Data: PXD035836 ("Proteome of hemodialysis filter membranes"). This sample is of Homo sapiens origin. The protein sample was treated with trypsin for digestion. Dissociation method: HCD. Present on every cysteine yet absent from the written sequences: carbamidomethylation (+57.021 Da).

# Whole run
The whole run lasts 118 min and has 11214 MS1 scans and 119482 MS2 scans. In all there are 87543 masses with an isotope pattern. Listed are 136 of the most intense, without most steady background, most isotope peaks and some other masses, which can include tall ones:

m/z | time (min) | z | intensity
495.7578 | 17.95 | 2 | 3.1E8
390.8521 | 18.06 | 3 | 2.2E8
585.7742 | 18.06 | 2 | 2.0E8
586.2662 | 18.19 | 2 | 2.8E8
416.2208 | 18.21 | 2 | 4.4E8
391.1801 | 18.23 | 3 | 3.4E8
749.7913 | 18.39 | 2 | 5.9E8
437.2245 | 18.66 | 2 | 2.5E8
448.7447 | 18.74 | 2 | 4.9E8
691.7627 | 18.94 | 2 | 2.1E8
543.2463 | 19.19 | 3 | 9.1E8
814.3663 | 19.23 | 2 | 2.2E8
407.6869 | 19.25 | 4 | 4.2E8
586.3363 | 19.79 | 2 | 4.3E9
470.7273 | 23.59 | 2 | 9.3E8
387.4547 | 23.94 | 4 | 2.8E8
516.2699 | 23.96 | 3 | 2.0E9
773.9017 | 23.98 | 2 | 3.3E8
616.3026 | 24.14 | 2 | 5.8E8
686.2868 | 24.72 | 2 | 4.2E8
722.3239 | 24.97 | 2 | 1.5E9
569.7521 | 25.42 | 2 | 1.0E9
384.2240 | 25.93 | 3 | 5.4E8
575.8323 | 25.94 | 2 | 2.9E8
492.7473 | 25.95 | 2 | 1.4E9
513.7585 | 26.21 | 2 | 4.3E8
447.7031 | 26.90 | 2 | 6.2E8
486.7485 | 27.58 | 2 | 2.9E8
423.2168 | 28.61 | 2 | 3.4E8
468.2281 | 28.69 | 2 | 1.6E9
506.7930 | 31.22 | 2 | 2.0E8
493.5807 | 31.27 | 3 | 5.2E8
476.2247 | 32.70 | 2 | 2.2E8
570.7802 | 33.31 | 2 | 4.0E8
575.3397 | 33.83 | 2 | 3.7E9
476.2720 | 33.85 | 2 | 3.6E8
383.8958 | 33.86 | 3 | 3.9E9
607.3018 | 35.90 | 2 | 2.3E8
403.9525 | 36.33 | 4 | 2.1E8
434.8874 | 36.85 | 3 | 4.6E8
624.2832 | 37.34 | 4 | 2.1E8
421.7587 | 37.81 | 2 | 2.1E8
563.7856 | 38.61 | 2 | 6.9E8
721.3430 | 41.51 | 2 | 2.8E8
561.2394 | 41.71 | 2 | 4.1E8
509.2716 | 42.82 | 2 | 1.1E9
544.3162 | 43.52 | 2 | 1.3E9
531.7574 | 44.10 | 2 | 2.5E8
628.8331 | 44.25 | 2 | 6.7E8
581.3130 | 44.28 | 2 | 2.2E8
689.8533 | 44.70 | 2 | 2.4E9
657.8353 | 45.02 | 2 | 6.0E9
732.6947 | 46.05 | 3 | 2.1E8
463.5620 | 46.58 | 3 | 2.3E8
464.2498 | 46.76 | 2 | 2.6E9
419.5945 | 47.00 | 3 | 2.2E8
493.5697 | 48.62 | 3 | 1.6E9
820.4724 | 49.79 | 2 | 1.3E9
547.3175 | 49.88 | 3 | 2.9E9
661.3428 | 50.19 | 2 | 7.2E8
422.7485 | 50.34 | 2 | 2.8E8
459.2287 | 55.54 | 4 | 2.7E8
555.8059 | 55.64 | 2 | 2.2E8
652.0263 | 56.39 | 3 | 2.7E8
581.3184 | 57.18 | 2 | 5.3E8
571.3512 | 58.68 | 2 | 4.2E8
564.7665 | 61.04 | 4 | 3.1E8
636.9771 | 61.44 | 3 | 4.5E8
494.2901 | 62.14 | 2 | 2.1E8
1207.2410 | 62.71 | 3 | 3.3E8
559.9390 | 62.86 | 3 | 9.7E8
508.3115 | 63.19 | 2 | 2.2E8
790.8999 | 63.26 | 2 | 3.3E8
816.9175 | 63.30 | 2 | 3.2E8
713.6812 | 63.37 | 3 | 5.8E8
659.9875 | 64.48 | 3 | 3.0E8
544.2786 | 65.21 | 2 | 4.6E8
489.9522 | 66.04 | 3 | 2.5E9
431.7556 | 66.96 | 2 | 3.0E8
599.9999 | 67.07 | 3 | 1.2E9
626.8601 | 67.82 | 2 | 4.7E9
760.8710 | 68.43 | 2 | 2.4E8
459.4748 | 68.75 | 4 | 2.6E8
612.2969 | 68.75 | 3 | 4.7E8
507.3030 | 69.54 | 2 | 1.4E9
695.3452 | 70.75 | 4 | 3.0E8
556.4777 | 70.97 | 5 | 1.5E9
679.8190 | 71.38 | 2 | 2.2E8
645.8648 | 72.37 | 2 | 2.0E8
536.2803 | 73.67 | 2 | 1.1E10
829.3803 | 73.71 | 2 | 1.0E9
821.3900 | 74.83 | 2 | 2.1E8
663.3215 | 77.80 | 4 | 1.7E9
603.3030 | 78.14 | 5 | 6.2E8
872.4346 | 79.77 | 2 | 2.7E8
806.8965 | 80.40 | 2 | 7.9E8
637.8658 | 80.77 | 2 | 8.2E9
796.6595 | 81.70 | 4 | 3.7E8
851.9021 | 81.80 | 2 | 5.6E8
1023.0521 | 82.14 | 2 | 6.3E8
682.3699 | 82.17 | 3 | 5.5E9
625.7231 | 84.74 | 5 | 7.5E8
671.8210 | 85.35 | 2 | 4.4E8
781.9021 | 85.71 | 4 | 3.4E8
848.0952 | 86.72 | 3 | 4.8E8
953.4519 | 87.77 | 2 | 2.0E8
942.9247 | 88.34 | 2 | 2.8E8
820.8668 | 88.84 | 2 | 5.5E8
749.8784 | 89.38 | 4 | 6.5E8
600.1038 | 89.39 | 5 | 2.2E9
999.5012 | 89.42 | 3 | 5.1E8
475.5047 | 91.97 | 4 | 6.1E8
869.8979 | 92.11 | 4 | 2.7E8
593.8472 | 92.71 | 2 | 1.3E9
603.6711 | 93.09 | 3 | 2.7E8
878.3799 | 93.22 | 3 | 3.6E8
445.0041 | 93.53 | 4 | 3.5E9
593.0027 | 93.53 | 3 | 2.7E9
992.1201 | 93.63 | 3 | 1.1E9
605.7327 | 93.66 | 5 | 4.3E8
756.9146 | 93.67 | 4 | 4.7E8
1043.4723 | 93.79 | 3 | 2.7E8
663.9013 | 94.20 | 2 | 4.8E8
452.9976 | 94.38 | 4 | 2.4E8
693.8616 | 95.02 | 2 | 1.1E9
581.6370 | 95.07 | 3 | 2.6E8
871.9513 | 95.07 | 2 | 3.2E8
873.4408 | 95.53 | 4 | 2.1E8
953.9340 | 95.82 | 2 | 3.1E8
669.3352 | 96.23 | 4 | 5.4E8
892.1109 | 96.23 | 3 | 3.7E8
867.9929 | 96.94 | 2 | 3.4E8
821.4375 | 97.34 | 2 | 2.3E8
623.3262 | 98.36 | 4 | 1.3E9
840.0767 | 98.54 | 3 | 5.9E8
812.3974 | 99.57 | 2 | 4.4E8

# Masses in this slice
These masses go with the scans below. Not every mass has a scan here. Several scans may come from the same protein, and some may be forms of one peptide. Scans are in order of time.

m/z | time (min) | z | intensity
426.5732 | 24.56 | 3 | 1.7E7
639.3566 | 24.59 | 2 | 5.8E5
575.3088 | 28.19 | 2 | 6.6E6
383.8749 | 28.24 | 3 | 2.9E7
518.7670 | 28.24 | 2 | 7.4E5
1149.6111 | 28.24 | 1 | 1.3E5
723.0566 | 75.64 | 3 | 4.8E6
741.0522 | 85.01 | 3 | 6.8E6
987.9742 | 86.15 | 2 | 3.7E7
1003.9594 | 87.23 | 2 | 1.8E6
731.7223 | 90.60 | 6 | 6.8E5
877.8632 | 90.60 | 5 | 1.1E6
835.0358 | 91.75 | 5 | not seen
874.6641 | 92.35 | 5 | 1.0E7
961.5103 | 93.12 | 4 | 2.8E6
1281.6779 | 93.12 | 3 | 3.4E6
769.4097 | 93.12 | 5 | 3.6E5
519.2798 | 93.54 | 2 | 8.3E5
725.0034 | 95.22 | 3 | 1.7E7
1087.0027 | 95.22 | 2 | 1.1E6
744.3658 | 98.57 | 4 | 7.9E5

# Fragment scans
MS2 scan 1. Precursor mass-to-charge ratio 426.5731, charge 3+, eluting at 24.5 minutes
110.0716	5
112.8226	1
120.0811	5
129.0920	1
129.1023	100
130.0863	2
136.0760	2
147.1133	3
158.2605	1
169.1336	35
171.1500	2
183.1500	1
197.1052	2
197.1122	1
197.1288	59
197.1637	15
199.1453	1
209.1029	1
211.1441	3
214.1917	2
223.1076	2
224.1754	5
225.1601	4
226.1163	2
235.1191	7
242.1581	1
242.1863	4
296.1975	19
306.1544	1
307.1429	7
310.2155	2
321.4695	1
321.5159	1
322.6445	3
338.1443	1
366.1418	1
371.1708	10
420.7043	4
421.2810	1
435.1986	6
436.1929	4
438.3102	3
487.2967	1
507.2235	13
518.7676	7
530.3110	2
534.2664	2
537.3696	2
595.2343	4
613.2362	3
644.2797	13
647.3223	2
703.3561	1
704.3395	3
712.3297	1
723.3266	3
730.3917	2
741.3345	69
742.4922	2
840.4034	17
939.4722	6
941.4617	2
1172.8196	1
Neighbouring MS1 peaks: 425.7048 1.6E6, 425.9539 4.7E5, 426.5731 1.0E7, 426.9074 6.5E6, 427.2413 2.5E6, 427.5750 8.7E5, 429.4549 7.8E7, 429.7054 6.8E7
Assigned peaks: {"147.1133": "y1", "307.1429": "y2", "507.2235": "y4", "644.2797": "y5", "322.6445": "y5^2", "741.3345": "y6", "371.1708": "y6^2", "840.4034": "y7", "420.7043": "y7^2", "939.4722": "y8", "518.7676": "y9^2", "242.1863": "b2", "438.3102": "b4", "537.3696": "b5", "129.1023": "y1-H2O", "130.0863": "y1-NH3", "723.3266": "y6-H2O", "224.1754": "b2-H2O", "225.1601": "b2-NH3", "421.2810": "b4-NH3", "211.1441": "b4-NH3^2", "214.1917": "a2", "296.1975": "int. PVV", "306.1544": "int. PHA", "338.1443": "int. HAE", "435.1986": "int. PHAE", "530.3110": "int. PVVPH", "110.0716": "Imm-H"}
Proposed sequence: KLPVVPHAECK (confidence 0.99)

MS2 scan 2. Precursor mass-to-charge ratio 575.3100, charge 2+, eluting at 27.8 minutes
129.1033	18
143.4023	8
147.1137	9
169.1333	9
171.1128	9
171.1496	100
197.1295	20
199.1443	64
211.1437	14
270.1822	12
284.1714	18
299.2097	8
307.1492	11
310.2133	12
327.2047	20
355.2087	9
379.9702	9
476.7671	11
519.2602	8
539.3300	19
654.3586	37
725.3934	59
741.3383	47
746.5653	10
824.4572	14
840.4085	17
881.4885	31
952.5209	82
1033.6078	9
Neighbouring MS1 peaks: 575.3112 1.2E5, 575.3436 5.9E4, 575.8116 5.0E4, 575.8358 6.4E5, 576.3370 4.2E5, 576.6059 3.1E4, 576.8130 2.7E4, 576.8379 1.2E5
Compared with scan 1, this peptide measures about 128.09 Da lighter. Recurring here: scan 1's y1, y2, y6 and y7. Shifted by that mass: that scan's b4 to 310.2133 (b3 here).
Assigned peaks: {"147.1137": "y1", "307.1492": "y2", "741.3383": "y6", "840.4085": "y7", "211.1437": "b2", "310.2133": "b3", "129.1033": "y1-H2O"}
Proposed sequence: LPVVPHAECK (confidence 0.99)

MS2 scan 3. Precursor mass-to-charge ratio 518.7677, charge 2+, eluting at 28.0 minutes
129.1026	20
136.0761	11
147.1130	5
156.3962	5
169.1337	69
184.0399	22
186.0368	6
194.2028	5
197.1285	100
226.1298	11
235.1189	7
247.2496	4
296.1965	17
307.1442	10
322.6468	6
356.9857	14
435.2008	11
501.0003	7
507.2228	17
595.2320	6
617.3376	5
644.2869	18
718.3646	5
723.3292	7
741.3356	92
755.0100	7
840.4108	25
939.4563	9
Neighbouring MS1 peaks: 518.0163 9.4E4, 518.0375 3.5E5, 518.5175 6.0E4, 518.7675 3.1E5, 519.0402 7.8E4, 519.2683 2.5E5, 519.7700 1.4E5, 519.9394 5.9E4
Against scan 2, the neutral mass is about 113.08 Da lighter. Shared peaks include that scan's y1, y2, y6 and y7. Moved by the same mass: that scan's b3 to 197.1285 (b2 here).
Assigned peaks: {"147.1130": "y1", "307.1442": "y2", "507.2228": "y4", "644.2869": "y5", "322.6468": "y5^2", "741.3356": "y6", "840.4108": "y7", "197.1285": "b2", "296.1965": "b3", "129.1026": "y1-H2O", "723.3292": "y6-H2O", "169.1337": "a2", "235.1189": "int. PH", "435.2008": "int. PHAE", "595.2320": "int. PHAEC"}
Proposed sequence: PVVPHAECK (confidence 0.99)

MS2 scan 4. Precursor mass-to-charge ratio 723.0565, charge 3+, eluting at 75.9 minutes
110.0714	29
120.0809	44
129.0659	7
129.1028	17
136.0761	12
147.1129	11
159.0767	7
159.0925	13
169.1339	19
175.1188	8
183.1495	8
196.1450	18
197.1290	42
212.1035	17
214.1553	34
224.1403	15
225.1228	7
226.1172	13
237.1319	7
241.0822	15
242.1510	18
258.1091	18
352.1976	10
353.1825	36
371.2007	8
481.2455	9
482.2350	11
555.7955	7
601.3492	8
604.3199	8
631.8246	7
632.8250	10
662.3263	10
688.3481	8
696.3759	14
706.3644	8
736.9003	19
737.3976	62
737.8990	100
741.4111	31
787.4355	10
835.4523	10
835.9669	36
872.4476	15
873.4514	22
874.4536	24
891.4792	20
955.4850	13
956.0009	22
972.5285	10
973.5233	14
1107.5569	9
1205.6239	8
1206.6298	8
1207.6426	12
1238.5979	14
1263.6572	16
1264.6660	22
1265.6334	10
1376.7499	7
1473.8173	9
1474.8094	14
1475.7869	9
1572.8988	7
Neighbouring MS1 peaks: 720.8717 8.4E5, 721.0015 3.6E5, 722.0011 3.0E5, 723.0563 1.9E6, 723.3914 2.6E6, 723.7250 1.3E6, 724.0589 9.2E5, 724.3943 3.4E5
Assigned peaks: {"175.1188": "y1", "741.4111": "y6", "371.2007": "y6^2", "872.4476": "y7", "1205.6239": "y10", "631.8246": "y11^2", "736.9003": "y13^2", "242.1510": "b2", "224.1403": "b2-H2O", "225.1228": "b2-NH3", "352.1976": "b3-H2O", "353.1825": "b3-NH3", "481.2455": "b4-H2O", "214.1553": "a2", "601.3492": "int. PLGPHV", "110.0714": "Imm-H", "1206.6298": "y10 isotope", "1207.6426": "y10 2nd isotope"}
Proposed sequence: QLQEPVPLGPHVMPVCLPR (confidence 0.90)

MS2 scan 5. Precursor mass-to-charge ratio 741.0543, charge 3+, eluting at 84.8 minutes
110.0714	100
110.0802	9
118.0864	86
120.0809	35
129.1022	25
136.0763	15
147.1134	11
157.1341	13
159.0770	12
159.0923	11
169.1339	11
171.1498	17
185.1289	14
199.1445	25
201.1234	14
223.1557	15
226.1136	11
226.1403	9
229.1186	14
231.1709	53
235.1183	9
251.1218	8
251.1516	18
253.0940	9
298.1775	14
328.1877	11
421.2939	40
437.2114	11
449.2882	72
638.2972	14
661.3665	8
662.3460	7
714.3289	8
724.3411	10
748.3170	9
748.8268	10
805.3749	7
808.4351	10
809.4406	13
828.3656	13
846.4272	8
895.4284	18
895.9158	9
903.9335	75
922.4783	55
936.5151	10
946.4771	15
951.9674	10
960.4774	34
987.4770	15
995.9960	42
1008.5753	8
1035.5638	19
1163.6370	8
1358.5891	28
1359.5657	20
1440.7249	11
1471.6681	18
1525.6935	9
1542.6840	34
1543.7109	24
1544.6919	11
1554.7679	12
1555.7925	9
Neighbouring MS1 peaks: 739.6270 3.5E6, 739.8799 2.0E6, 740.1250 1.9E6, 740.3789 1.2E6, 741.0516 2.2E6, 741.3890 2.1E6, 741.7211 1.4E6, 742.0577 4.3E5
Assigned peaks: {"118.0864": "y1", "231.1709": "y2", "199.1445": "b2", "449.2882": "b4", "661.3665": "b6", "808.4351": "b7", "922.4783": "b8", "1035.5638": "b9", "1163.6370": "b10", "1440.7249": "b12", "1554.7679": "b13", "846.4272": "b14^2", "903.9335": "b15^2", "960.4774": "b16^2", "995.9960": "b17^2", "895.4284": "b15-NH3^2", "951.9674": "b16-NH3^2", "987.4770": "b17-NH3^2", "171.1498": "a2", "421.2939": "a4", "157.1341": "int. IA-CO", "185.1289": "int. IA", "201.1234": "int. DI-CO", "223.1557": "int. LH-CO", "229.1186": "int. DI", "235.1183": "int. HP", "251.1516": "int. LH", "253.0940": "int. HD", "110.0714": "Imm-H", "120.0809": "Imm-F", "136.0763": "Imm-Y"}
Proposed sequence: VVLHPDFNIQNYNHDIALV (confidence 0.99)

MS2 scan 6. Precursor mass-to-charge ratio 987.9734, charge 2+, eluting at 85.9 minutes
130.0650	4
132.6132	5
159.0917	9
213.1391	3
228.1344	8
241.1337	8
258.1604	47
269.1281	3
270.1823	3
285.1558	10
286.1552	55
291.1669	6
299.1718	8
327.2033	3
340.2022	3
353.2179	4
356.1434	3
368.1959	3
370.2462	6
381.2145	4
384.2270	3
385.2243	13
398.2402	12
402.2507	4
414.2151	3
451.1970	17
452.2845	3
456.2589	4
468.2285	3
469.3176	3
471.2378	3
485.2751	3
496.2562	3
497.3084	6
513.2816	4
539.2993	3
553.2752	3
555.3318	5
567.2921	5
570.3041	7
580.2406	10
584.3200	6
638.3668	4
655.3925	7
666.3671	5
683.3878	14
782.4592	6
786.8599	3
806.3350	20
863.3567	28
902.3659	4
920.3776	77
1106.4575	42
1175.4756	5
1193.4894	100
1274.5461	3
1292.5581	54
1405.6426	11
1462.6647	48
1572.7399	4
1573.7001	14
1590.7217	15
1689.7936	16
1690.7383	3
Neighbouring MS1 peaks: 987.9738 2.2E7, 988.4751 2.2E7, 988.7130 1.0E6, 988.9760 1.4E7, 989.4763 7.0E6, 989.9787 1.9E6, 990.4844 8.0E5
Assigned peaks: {"291.1669": "y3", "451.1970": "y4", "580.2406": "y5", "806.3350": "y7", "863.3567": "y8", "920.3776": "y9", "1106.4575": "y10", "1193.4894": "y11", "1292.5581": "y12", "1405.6426": "y13", "1462.6647": "y14", "1590.7217": "y15", "1689.7936": "y16", "286.1552": "b2", "385.2243": "b3", "513.2816": "b4", "570.3041": "b5", "683.3878": "b6", "782.4592": "b7", "902.3659": "y9-H2O", "1175.4756": "y11-H2O", "1274.5461": "y12-H2O", "1573.7001": "y15-NH3", "786.8599": "y15-H2O^2", "496.2562": "b4-NH3", "553.2752": "b5-NH3", "666.3671": "b6-NH3", "258.1604": "a2", "655.3925": "a6", "228.1344": "int. VQ", "270.1823": "int. GLV", "285.1558": "int. VQG", "299.1718": "int. QGL", "327.2033": "int. VVQ", "356.1434": "int. PEE", "384.2270": "int. VVQG", "398.2402": "int. VQGL", "159.0917": "Imm-W"}
Proposed sequence: WVVQGLVSWGGPEECGSK (confidence 0.99)

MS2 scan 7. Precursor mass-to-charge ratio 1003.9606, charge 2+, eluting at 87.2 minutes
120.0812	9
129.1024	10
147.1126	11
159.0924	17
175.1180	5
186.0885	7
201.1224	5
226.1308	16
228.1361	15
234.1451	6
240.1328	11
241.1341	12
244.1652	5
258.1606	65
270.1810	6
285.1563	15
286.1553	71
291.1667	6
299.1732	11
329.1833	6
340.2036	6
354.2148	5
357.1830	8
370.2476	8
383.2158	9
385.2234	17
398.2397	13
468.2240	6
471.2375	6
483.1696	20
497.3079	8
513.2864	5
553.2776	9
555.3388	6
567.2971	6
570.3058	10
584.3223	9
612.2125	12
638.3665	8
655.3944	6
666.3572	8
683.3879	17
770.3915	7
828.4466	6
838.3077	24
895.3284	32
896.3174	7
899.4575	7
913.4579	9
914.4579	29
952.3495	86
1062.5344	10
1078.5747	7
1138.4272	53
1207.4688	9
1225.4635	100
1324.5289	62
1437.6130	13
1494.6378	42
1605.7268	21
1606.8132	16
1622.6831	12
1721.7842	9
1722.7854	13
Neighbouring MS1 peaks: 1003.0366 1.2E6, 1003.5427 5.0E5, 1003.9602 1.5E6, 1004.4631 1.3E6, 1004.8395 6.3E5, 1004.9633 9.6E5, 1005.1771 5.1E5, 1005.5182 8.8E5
Assigned peaks: -
Proposed sequence: no confident match

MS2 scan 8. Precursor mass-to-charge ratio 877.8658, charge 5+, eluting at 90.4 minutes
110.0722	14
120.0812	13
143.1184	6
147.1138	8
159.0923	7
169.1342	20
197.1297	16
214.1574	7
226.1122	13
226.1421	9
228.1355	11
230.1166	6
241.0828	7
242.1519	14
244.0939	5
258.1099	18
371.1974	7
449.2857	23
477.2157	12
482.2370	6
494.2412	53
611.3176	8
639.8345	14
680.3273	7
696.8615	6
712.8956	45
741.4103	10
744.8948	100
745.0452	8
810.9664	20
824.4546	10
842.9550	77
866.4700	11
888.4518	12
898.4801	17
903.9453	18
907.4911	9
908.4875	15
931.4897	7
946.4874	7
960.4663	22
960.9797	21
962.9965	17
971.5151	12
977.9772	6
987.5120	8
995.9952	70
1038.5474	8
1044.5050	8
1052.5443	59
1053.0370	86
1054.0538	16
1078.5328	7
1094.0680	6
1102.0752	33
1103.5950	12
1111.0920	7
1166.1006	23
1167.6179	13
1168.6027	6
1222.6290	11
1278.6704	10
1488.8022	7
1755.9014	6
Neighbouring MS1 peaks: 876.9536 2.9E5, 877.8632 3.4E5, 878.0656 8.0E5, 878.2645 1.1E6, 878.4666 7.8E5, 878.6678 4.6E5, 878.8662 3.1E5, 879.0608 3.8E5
Against scan 5, the neutral mass is about 2164.15 Da heavier. The peaks in common include scan 5's b4, b15^2, b16^2 and b17^2.
Assigned peaks: {"741.4103": "y6", "888.4518": "y7", "987.5120": "y8", "611.3176": "y10^2", "639.8345": "y11^2", "1488.8022": "y13", "744.8948": "y13^2", "842.9550": "y15^2", "907.4911": "y16^2", "971.5151": "y17^2", "449.2857": "b4", "903.9453": "b15^2", "960.4663": "b16^2", "995.9952": "b17^2", "1052.5443": "b18^2", "1102.0752": "b19^2", "1166.1006": "b20^2", "1222.6290": "b21^2", "712.8956": "y13-CH4SO^2", "898.4801": "y16-H2O^2", "962.9965": "y17-NH3^2", "169.1342": "int. PV-CO", "197.1297": "int. PV", "214.1574": "int. IQ-CO", "228.1355": "int. NI", "230.1166": "int. QE-CO", "242.1519": "int. IQ", "258.1099": "int. QE", "110.0722": "Imm-H", "120.0812": "Imm-F", "1053.0370": "b18^2 isotope"}
Proposed sequence: VVLHPDFNIQNYNHDIALVQLQEPVPLGPHVM[Oxidation]PVCLPR (confidence 0.90)

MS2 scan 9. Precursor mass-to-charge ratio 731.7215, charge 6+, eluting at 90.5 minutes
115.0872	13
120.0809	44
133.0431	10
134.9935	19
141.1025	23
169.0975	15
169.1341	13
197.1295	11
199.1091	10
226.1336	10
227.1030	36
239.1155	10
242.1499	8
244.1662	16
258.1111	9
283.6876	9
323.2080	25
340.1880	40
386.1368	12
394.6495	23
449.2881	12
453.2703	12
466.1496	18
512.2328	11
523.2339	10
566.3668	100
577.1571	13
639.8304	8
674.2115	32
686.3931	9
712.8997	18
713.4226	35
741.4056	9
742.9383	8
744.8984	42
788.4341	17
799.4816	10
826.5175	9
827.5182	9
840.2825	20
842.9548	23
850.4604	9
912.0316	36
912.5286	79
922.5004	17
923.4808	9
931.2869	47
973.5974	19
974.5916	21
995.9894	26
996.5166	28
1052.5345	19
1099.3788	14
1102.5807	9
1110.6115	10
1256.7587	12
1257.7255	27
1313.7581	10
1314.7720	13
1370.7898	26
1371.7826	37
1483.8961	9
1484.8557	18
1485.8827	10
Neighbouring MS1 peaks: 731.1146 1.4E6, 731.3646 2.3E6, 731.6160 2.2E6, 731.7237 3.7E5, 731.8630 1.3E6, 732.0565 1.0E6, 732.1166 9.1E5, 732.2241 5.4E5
Same neutral mass as scan 8, at another charge and at about the same time. Shared peaks include that scan's b4, b17^2, b18^2, y6, y11^2, y13^2 and y15^2.
Assigned peaks: {"741.4056": "y6", "639.8304": "y11^2", "744.8984": "y13^2", "842.9548": "y15^2", "449.2881": "b4", "995.9894": "b17^2", "1052.5345": "b18^2", "712.8997": "y13-CH4SO^2", "120.0809": "Imm-F", "133.0431": "Imm-C(cam)"}
Proposed sequence: VVLHPDFNIQNYNHDIALVQLQEPVPLGPHVM[Oxidation]PVCLPR (confidence 0.60) or something unlisted (confidence 0.40)

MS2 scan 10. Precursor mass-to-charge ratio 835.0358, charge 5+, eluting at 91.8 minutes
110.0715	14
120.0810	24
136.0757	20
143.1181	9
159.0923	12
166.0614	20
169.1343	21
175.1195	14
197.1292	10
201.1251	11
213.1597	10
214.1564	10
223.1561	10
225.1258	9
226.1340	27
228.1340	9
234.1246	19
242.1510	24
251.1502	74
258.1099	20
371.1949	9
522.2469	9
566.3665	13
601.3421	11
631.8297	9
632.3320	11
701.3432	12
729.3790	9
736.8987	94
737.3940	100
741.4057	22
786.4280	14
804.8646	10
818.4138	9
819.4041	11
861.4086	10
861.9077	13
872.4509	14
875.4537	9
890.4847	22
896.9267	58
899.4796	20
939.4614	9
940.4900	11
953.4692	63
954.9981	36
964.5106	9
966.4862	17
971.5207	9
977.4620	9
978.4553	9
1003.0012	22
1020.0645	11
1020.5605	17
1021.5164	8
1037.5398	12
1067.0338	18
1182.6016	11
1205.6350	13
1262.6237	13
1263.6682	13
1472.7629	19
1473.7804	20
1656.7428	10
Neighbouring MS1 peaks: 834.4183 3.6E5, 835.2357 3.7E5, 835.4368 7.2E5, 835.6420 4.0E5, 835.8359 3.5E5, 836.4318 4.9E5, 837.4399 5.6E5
Against scan 4, this peptide measures about 2003.99 Da heavier. The peaks in common include that scan's y1, y6, y7, y10, y11^2 and y13^2.
Assigned peaks: {"175.1195": "y1", "741.4057": "y6", "872.4509": "y7", "971.5207": "y8", "1205.6350": "y10", "631.8297": "y11^2", "736.8987": "y13^2", "786.4280": "y14^2", "899.4796": "y16^2", "251.1502": "b2", "804.8646": "b13^2", "861.4086": "b14^2", "896.9267": "b15^2", "953.4692": "b16^2", "1003.0012": "b17^2", "1067.0338": "b18^2", "890.4847": "y16-H2O^2", "954.9981": "y17-NH3^2", "223.1561": "a2", "169.1343": "int. PV-CO", "197.1292": "int. PV", "213.1597": "int. LV", "214.1564": "int. IQ-CO", "228.1340": "int. NI", "242.1510": "int. IQ", "258.1099": "int. QE", "371.1949": "int. LQE", "110.0715": "Imm-H", "120.0810": "Imm-F", "136.0757": "Imm-Y", "632.3320": "y11^2 isotope", "737.3940": "y13^2 isotope", "861.9077": "b14^2 isotope"}
Proposed sequence: LHPDFNIQNYNHDIALVQLQEPVPLGPHVMPVCLPR (confidence 0.90)

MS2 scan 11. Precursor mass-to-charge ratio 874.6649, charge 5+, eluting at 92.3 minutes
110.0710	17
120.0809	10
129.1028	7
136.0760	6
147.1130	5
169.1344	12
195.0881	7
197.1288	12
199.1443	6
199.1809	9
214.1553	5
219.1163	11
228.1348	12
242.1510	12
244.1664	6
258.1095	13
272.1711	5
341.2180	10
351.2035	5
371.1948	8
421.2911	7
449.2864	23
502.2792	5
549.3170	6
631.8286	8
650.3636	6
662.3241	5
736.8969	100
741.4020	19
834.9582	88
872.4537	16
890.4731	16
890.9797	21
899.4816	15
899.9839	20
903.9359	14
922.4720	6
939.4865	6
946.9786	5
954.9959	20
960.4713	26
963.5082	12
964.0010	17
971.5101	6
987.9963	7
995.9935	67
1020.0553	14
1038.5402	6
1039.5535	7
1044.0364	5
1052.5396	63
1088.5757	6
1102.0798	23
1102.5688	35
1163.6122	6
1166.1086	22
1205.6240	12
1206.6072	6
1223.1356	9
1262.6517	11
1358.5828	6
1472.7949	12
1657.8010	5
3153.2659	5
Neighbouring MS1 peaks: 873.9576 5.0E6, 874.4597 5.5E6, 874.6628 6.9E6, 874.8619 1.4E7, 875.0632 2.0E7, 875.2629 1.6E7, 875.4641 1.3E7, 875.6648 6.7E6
Compared with scan 8, this peptide measures about 16.00 Da lighter. Shared peaks include that scan's b4, b15^2, b16^2, b17^2, b18^2, b19^2, b20^2 and y6. Shifted by that mass, divided by the ion's charge: that scan's y7 to 872.4537, y8 to 971.5101, y11^2 to 631.8286, y13 to 1472.7949, y13^2 to 736.8969.
Assigned peaks: {"272.1711": "y2", "741.4020": "y6", "872.4537": "y7", "971.5101": "y8", "1205.6240": "y10", "1262.6517": "y11", "631.8286": "y11^2", "1472.7949": "y13", "736.8969": "y13^2", "834.9582": "y15^2", "899.4816": "y16^2", "963.5082": "y17^2", "1020.0553": "y18^2", "199.1443": "b2", "449.2864": "b4", "922.4720": "b8", "1163.6122": "b10", "903.9359": "b15^2", "960.4713": "b16^2", "995.9935": "b17^2", "1052.5396": "b18^2", "1102.0798": "b19^2", "1166.1086": "b20^2", "890.4731": "y16-H2O^2", "890.9797": "y16-NH3^2", "954.9959": "y17-NH3^2", "1044.0364": "b18-NH3^2", "421.2911": "a4", "169.1344": "int. PV-CO", "197.1288": "int. PV", "214.1553": "int. IQ-CO", "228.1348": "int. NI", "242.1510": "int. IQ", "258.1095": "int. QE", "341.2180": "int. LVQ", "371.1948": "int. LQE", "502.2792": "int. PLGPH", "110.0710": "Imm-H", "120.0809": "Imm-F", "136.0760": "Imm-Y", "899.9839": "y16^2 isotope"}
Proposed sequence: VVLHPDFNIQNYNHDIALVQLQEPVPLGPHVMPVCLPR (confidence 0.99)

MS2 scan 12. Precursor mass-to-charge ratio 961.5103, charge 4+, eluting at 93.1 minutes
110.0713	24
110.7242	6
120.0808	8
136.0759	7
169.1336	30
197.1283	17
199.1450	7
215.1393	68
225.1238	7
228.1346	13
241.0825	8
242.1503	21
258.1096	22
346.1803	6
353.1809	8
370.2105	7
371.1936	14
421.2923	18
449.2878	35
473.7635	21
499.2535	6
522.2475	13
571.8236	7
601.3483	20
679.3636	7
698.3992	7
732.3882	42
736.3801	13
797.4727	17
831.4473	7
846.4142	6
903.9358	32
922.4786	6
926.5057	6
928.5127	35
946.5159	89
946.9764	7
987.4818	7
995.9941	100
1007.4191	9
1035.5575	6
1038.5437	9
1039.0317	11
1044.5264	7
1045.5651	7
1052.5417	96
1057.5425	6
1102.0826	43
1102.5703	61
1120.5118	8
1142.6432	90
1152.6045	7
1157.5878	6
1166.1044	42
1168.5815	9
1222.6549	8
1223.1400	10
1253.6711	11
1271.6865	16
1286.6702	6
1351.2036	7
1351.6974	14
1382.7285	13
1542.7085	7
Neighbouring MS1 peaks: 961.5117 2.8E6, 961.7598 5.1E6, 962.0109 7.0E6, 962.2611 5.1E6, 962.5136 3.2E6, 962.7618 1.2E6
Compared with scan 11, the neutral mass is about 526.28 Da lighter. The peaks in common include that scan's b2, b4, b8, b15^2, b17^2, b18^2, b19^2 and b20^2. Shifted by that mass, divided by the ion's charge: that scan's y7 to 346.1803 (y3 here), y10 to 679.3636 (y6 here), y11 to 736.3801 (y7 here), y13 to 946.5159 (y9 here), y13^2 to 473.7635 (y9^2 here).
Assigned peaks: {"215.1393": "y2", "346.1803": "y3", "679.3636": "y6", "736.3801": "y7", "946.5159": "y9", "473.7635": "y9^2", "1142.6432": "y11", "571.8236": "y11^2", "1271.6865": "y12", "199.1450": "b2", "449.2878": "b4", "922.4786": "b8", "1035.5575": "b9", "846.4142": "b14^2", "903.9358": "b15^2", "995.9941": "b17^2", "1052.5417": "b18^2", "1102.0826": "b19^2", "1166.1044": "b20^2", "1222.6549": "b21^2", "1286.6702": "b22^2", "1351.2036": "b23^2", "197.1283": "y2-H2O", "1253.6711": "y12-H2O", "1382.7285": "y13-NH3", "987.4818": "b17-NH3^2", "1157.5878": "b20-NH3^2", "421.2923": "a4", "228.1346": "int. NI", "242.1503": "int. IQ", "258.1096": "int. QE", "353.1809": "int. LQE-H2O", "370.2105": "int. QLQ", "371.1936": "int. LQE", "499.2535": "int. QLQE", "601.3483": "int. PLGPHV", "110.0713": "Imm-H", "120.0808": "Imm-F", "136.0759": "Imm-Y", "1351.6974": "b23^2 isotope"}
Proposed sequence: VVLHPDFNIQNYNHDIALVQLQEPVPLGPHVMPV (confidence 0.99)

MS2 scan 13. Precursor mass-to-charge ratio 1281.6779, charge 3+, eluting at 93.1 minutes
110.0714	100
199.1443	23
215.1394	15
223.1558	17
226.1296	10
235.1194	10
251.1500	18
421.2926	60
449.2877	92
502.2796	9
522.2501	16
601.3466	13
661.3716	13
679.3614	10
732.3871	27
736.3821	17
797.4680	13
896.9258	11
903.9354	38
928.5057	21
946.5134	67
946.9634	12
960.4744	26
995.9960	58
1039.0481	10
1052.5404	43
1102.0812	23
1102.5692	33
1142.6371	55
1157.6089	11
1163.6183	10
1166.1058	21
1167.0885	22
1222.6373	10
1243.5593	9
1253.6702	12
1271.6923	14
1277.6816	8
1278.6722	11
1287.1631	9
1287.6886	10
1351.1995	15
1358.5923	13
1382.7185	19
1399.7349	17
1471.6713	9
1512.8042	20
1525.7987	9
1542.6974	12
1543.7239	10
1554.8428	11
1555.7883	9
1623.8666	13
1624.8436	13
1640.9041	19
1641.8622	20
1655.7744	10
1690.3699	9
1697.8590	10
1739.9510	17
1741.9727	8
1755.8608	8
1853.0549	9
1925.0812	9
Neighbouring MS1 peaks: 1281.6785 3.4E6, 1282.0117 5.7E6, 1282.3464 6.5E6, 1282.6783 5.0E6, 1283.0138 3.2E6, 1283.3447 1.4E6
Same neutral mass as scan 12, at another charge and at about the same time. The peaks in common include that scan's b21^2, b23^2, y2, y6, y7, y9, y11 and y12.
Assigned peaks: {"215.1394": "y2", "679.3614": "y6", "736.3821": "y7", "946.5134": "y9", "1142.6371": "y11", "1271.6923": "y12", "1399.7349": "y13", "1512.8042": "y14", "1640.9041": "y15", "1739.9510": "y16", "1853.0549": "y17", "1697.8590": "y30^2", "199.1443": "b2", "449.2877": "b4", "661.3716": "b6", "1163.6183": "b10", "1277.6816": "b11", "903.9354": "b15^2", "960.4744": "b16^2", "995.9960": "b17^2", "1052.5404": "b18^2", "1102.0812": "b19^2", "1166.1058": "b20^2", "1222.6373": "b21^2", "1351.1995": "b23^2", "1253.6702": "y12-H2O", "1382.7185": "y13-NH3", "1623.8666": "y15-NH3", "421.2926": "a4", "223.1558": "int. LH-CO", "235.1194": "int. HP", "251.1500": "int. LH", "502.2796": "int. PLGPH", "601.3466": "int. PLGPHV", "110.0714": "Imm-H"}
Proposed sequence: VVLHPDFNIQNYNHDIALVQLQEPVPLGPHVMPV (confidence 0.99)

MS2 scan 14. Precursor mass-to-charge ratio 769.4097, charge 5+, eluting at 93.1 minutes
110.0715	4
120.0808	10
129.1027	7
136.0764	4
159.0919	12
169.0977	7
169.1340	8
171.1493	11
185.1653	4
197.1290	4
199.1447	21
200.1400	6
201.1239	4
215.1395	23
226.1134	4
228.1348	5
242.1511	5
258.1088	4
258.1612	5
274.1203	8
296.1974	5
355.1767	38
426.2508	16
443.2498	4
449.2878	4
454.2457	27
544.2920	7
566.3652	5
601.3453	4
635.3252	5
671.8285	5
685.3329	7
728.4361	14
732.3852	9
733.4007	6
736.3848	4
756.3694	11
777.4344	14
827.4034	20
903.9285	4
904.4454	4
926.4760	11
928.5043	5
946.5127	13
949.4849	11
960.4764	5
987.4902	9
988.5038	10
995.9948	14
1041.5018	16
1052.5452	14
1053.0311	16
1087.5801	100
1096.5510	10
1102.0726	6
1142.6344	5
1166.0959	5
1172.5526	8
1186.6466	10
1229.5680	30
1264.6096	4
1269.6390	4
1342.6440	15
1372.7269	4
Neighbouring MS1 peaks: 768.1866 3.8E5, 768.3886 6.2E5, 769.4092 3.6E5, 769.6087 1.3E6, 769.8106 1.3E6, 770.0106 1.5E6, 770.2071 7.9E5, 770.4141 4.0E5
The same neutral mass as scan 12, at another charge and at about the same time. Shared peaks include scan 12's b17^2, b18^2, b19^2, b20^2, y2, y7, y9 and y11.
Assigned peaks: {"215.1395": "y2", "736.3848": "y7", "946.5127": "y9", "1142.6344": "y11", "199.1447": "b2", "449.2878": "b4", "903.9285": "b15^2", "960.4764": "b16^2", "995.9948": "b17^2", "1052.5452": "b18^2", "1102.0726": "b19^2", "1166.0959": "b20^2", "197.1290": "y2-H2O", "987.4902": "b17-NH3^2", "171.1493": "a2", "601.3453": "int. PLGPHV", "110.0715": "Imm-H", "120.0808": "Imm-F", "136.0764": "Imm-Y"}
Proposed sequence: VVLHPDFNIQNYNHDIALVQLQEPVPLGPHVMPV (confidence 0.90)

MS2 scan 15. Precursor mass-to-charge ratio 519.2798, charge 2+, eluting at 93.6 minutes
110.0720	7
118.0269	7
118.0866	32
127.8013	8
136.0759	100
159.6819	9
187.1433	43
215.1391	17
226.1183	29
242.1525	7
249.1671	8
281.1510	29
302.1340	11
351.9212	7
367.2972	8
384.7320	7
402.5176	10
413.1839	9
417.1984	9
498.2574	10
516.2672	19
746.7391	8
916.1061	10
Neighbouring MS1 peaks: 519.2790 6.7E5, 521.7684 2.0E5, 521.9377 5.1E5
Assigned peaks: {"118.0866": "y1", "281.1510": "y2", "215.1391": "b2", "417.1984": "b4", "516.2672": "b5", "498.2574": "b5-H2O", "187.1433": "a2", "242.1525": "int. LQ", "302.1340": "int. SDV", "136.0759": "Imm-Y"}
Proposed sequence: TLSDVLQYV (confidence 0.99)

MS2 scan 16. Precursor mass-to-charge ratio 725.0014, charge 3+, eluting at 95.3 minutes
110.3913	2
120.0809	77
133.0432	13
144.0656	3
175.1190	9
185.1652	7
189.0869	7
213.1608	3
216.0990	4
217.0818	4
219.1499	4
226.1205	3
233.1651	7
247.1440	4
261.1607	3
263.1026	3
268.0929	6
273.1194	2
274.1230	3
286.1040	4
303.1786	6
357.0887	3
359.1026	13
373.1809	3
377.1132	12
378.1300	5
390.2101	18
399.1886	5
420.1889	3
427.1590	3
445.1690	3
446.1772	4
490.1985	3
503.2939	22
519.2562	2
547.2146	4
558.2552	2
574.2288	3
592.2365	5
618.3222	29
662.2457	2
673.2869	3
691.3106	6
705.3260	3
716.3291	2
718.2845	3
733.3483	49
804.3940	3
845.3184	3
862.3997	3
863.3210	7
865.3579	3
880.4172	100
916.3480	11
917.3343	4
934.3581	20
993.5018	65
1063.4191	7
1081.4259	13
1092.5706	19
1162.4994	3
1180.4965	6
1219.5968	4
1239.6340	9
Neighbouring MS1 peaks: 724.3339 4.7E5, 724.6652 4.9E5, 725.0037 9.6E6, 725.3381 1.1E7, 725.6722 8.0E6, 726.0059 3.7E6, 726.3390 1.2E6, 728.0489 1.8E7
Assigned peaks: {"175.1190": "y1", "303.1786": "y2", "390.2101": "y3", "503.2939": "y4", "618.3222": "y5", "733.3483": "y6", "880.4172": "y7", "993.5018": "y8", "1092.5706": "y9", "1239.6340": "y10", "217.0818": "b2", "377.1132": "b3", "490.1985": "b4", "547.2146": "b5", "662.2457": "b6", "863.3210": "b9", "934.3581": "b10", "1081.4259": "b11", "1180.4965": "b12", "373.1809": "y3-NH3", "862.3997": "y7-H2O", "359.1026": "b3-H2O", "845.3184": "b9-H2O", "916.3480": "b10-H2O", "1063.4191": "b11-H2O", "189.0869": "a2", "185.1652": "int. VI-CO", "213.1608": "int. VI", "216.0990": "int. SQ", "219.1499": "int. FV-CO", "233.1651": "int. IF-CO", "247.1440": "int. FV", "261.1607": "int. IF", "263.1026": "int. FD", "273.1194": "int. SGGA", "274.1230": "int. CL", "378.1300": "int. FDD", "120.0809": "Imm-F", "133.0432": "Imm-C(cam)"}
Proposed sequence: DTCLGDSGGAFVIFDDLSQR (confidence 0.99)

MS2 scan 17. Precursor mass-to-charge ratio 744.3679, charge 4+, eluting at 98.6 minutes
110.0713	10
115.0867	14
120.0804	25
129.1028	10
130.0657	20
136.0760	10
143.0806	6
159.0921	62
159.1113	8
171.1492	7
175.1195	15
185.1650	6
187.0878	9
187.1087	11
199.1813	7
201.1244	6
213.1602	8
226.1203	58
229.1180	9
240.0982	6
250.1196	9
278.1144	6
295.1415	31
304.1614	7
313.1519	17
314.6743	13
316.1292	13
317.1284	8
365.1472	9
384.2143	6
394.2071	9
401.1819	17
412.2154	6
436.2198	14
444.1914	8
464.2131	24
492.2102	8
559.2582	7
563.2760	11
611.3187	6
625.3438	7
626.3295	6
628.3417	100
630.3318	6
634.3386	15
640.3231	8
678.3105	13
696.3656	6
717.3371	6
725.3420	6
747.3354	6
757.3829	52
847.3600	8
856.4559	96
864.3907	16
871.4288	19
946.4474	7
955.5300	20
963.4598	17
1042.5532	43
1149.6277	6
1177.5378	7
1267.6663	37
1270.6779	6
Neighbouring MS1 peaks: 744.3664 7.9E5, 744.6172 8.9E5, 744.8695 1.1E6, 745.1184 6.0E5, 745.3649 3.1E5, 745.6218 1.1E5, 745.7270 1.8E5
Assigned peaks: {"175.1195": "y1", "304.1614": "y2", "628.3417": "y5", "314.6743": "y5^2", "757.3829": "y6", "856.4559": "y7", "955.5300": "y8", "1042.5532": "y9", "1267.6663": "y11", "634.3386": "y11^2", "187.1087": "b2", "464.2131": "b4", "563.2760": "b5", "678.3105": "b6", "864.3907": "b7", "963.4598": "b8", "611.3187": "y5-NH3", "847.3600": "b7-NH3", "159.1113": "a2", "436.2198": "a4", "201.1244": "int. VE-CO", "226.1203": "int. PQ", "229.1180": "int. VE", "250.1196": "int. NY-CO", "278.1144": "int. NY", "295.1415": "int. PQS-H2O", "313.1519": "int. PQS", "316.1292": "int. WE", "317.1284": "int. QMG", "365.1472": "int. SNY", "401.1819": "int. VDW", "444.1914": "int. WEQ", "492.2102": "int. NYVD", "136.0760": "Imm-Y", "159.0921": "Imm-W"}
Proposed sequence: VSNYVDWVWEQMGLPQSVVEPQVER (confidence 0.99)

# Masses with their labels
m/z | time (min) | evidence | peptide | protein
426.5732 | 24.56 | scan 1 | KLPVVPHAECK | MASP1
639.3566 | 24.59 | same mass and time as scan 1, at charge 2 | KLPVVPHAECK | MASP1
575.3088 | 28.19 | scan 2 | LPVVPHAECK | MASP1
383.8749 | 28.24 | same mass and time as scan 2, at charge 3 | LPVVPHAECK | MASP1
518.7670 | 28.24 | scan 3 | PVVPHAECK | MASP1
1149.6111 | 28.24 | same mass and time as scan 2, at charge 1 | LPVVPHAECK | MASP1
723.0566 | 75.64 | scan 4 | QLQEPVPLGPHVMPVCLPR | MASP1
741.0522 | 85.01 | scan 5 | VVLHPDFNIQNYNHDIALV | MASP1
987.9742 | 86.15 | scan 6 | WVVQGLVSWGGPEECGSK | MASP1
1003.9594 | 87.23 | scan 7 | no label | -
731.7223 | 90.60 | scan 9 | VVLHPDFNIQNYNHDIALVQLQEPVPLGPHVM[Oxidation]PVCLPR (uncertain) | MASP1, if the peptide is right
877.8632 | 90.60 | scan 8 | VVLHPDFNIQNYNHDIALVQLQEPVPLGPHVM[Oxidation]PVCLPR | MASP1
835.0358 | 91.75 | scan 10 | LHPDFNIQNYNHDIALVQLQEPVPLGPHVMPVCLPR | MASP1
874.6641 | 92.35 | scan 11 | VVLHPDFNIQNYNHDIALVQLQEPVPLGPHVMPVCLPR | MASP1
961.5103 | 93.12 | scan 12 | VVLHPDFNIQNYNHDIALVQLQEPVPLGPHVMPV | MASP1
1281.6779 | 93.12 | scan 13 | VVLHPDFNIQNYNHDIALVQLQEPVPLGPHVMPV | MASP1
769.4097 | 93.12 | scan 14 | VVLHPDFNIQNYNHDIALVQLQEPVPLGPHVMPV | MASP1
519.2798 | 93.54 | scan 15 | TLSDVLQYV | MASP1
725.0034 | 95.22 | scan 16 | DTCLGDSGGAFVIFDDLSQR | MASP1
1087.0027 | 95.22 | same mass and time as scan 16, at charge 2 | DTCLGDSGGAFVIFDDLSQR | MASP1
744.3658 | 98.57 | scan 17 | VSNYVDWVWEQMGLPQSVVEPQVER | MASP1

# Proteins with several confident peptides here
- Scans 1, 2, 3, 4, 5, 6, 8, 10, 11, 12, 13, 14, 15, 16 and 17: 12 peptides of Isoform 2 of Mannan-binding lectin serine protease 1 (MASP1, P48740-2). These scans cover residues 539-576, 612-631, 658-695 and 704-728 of its 728 residues. Scan 9 may belong here too.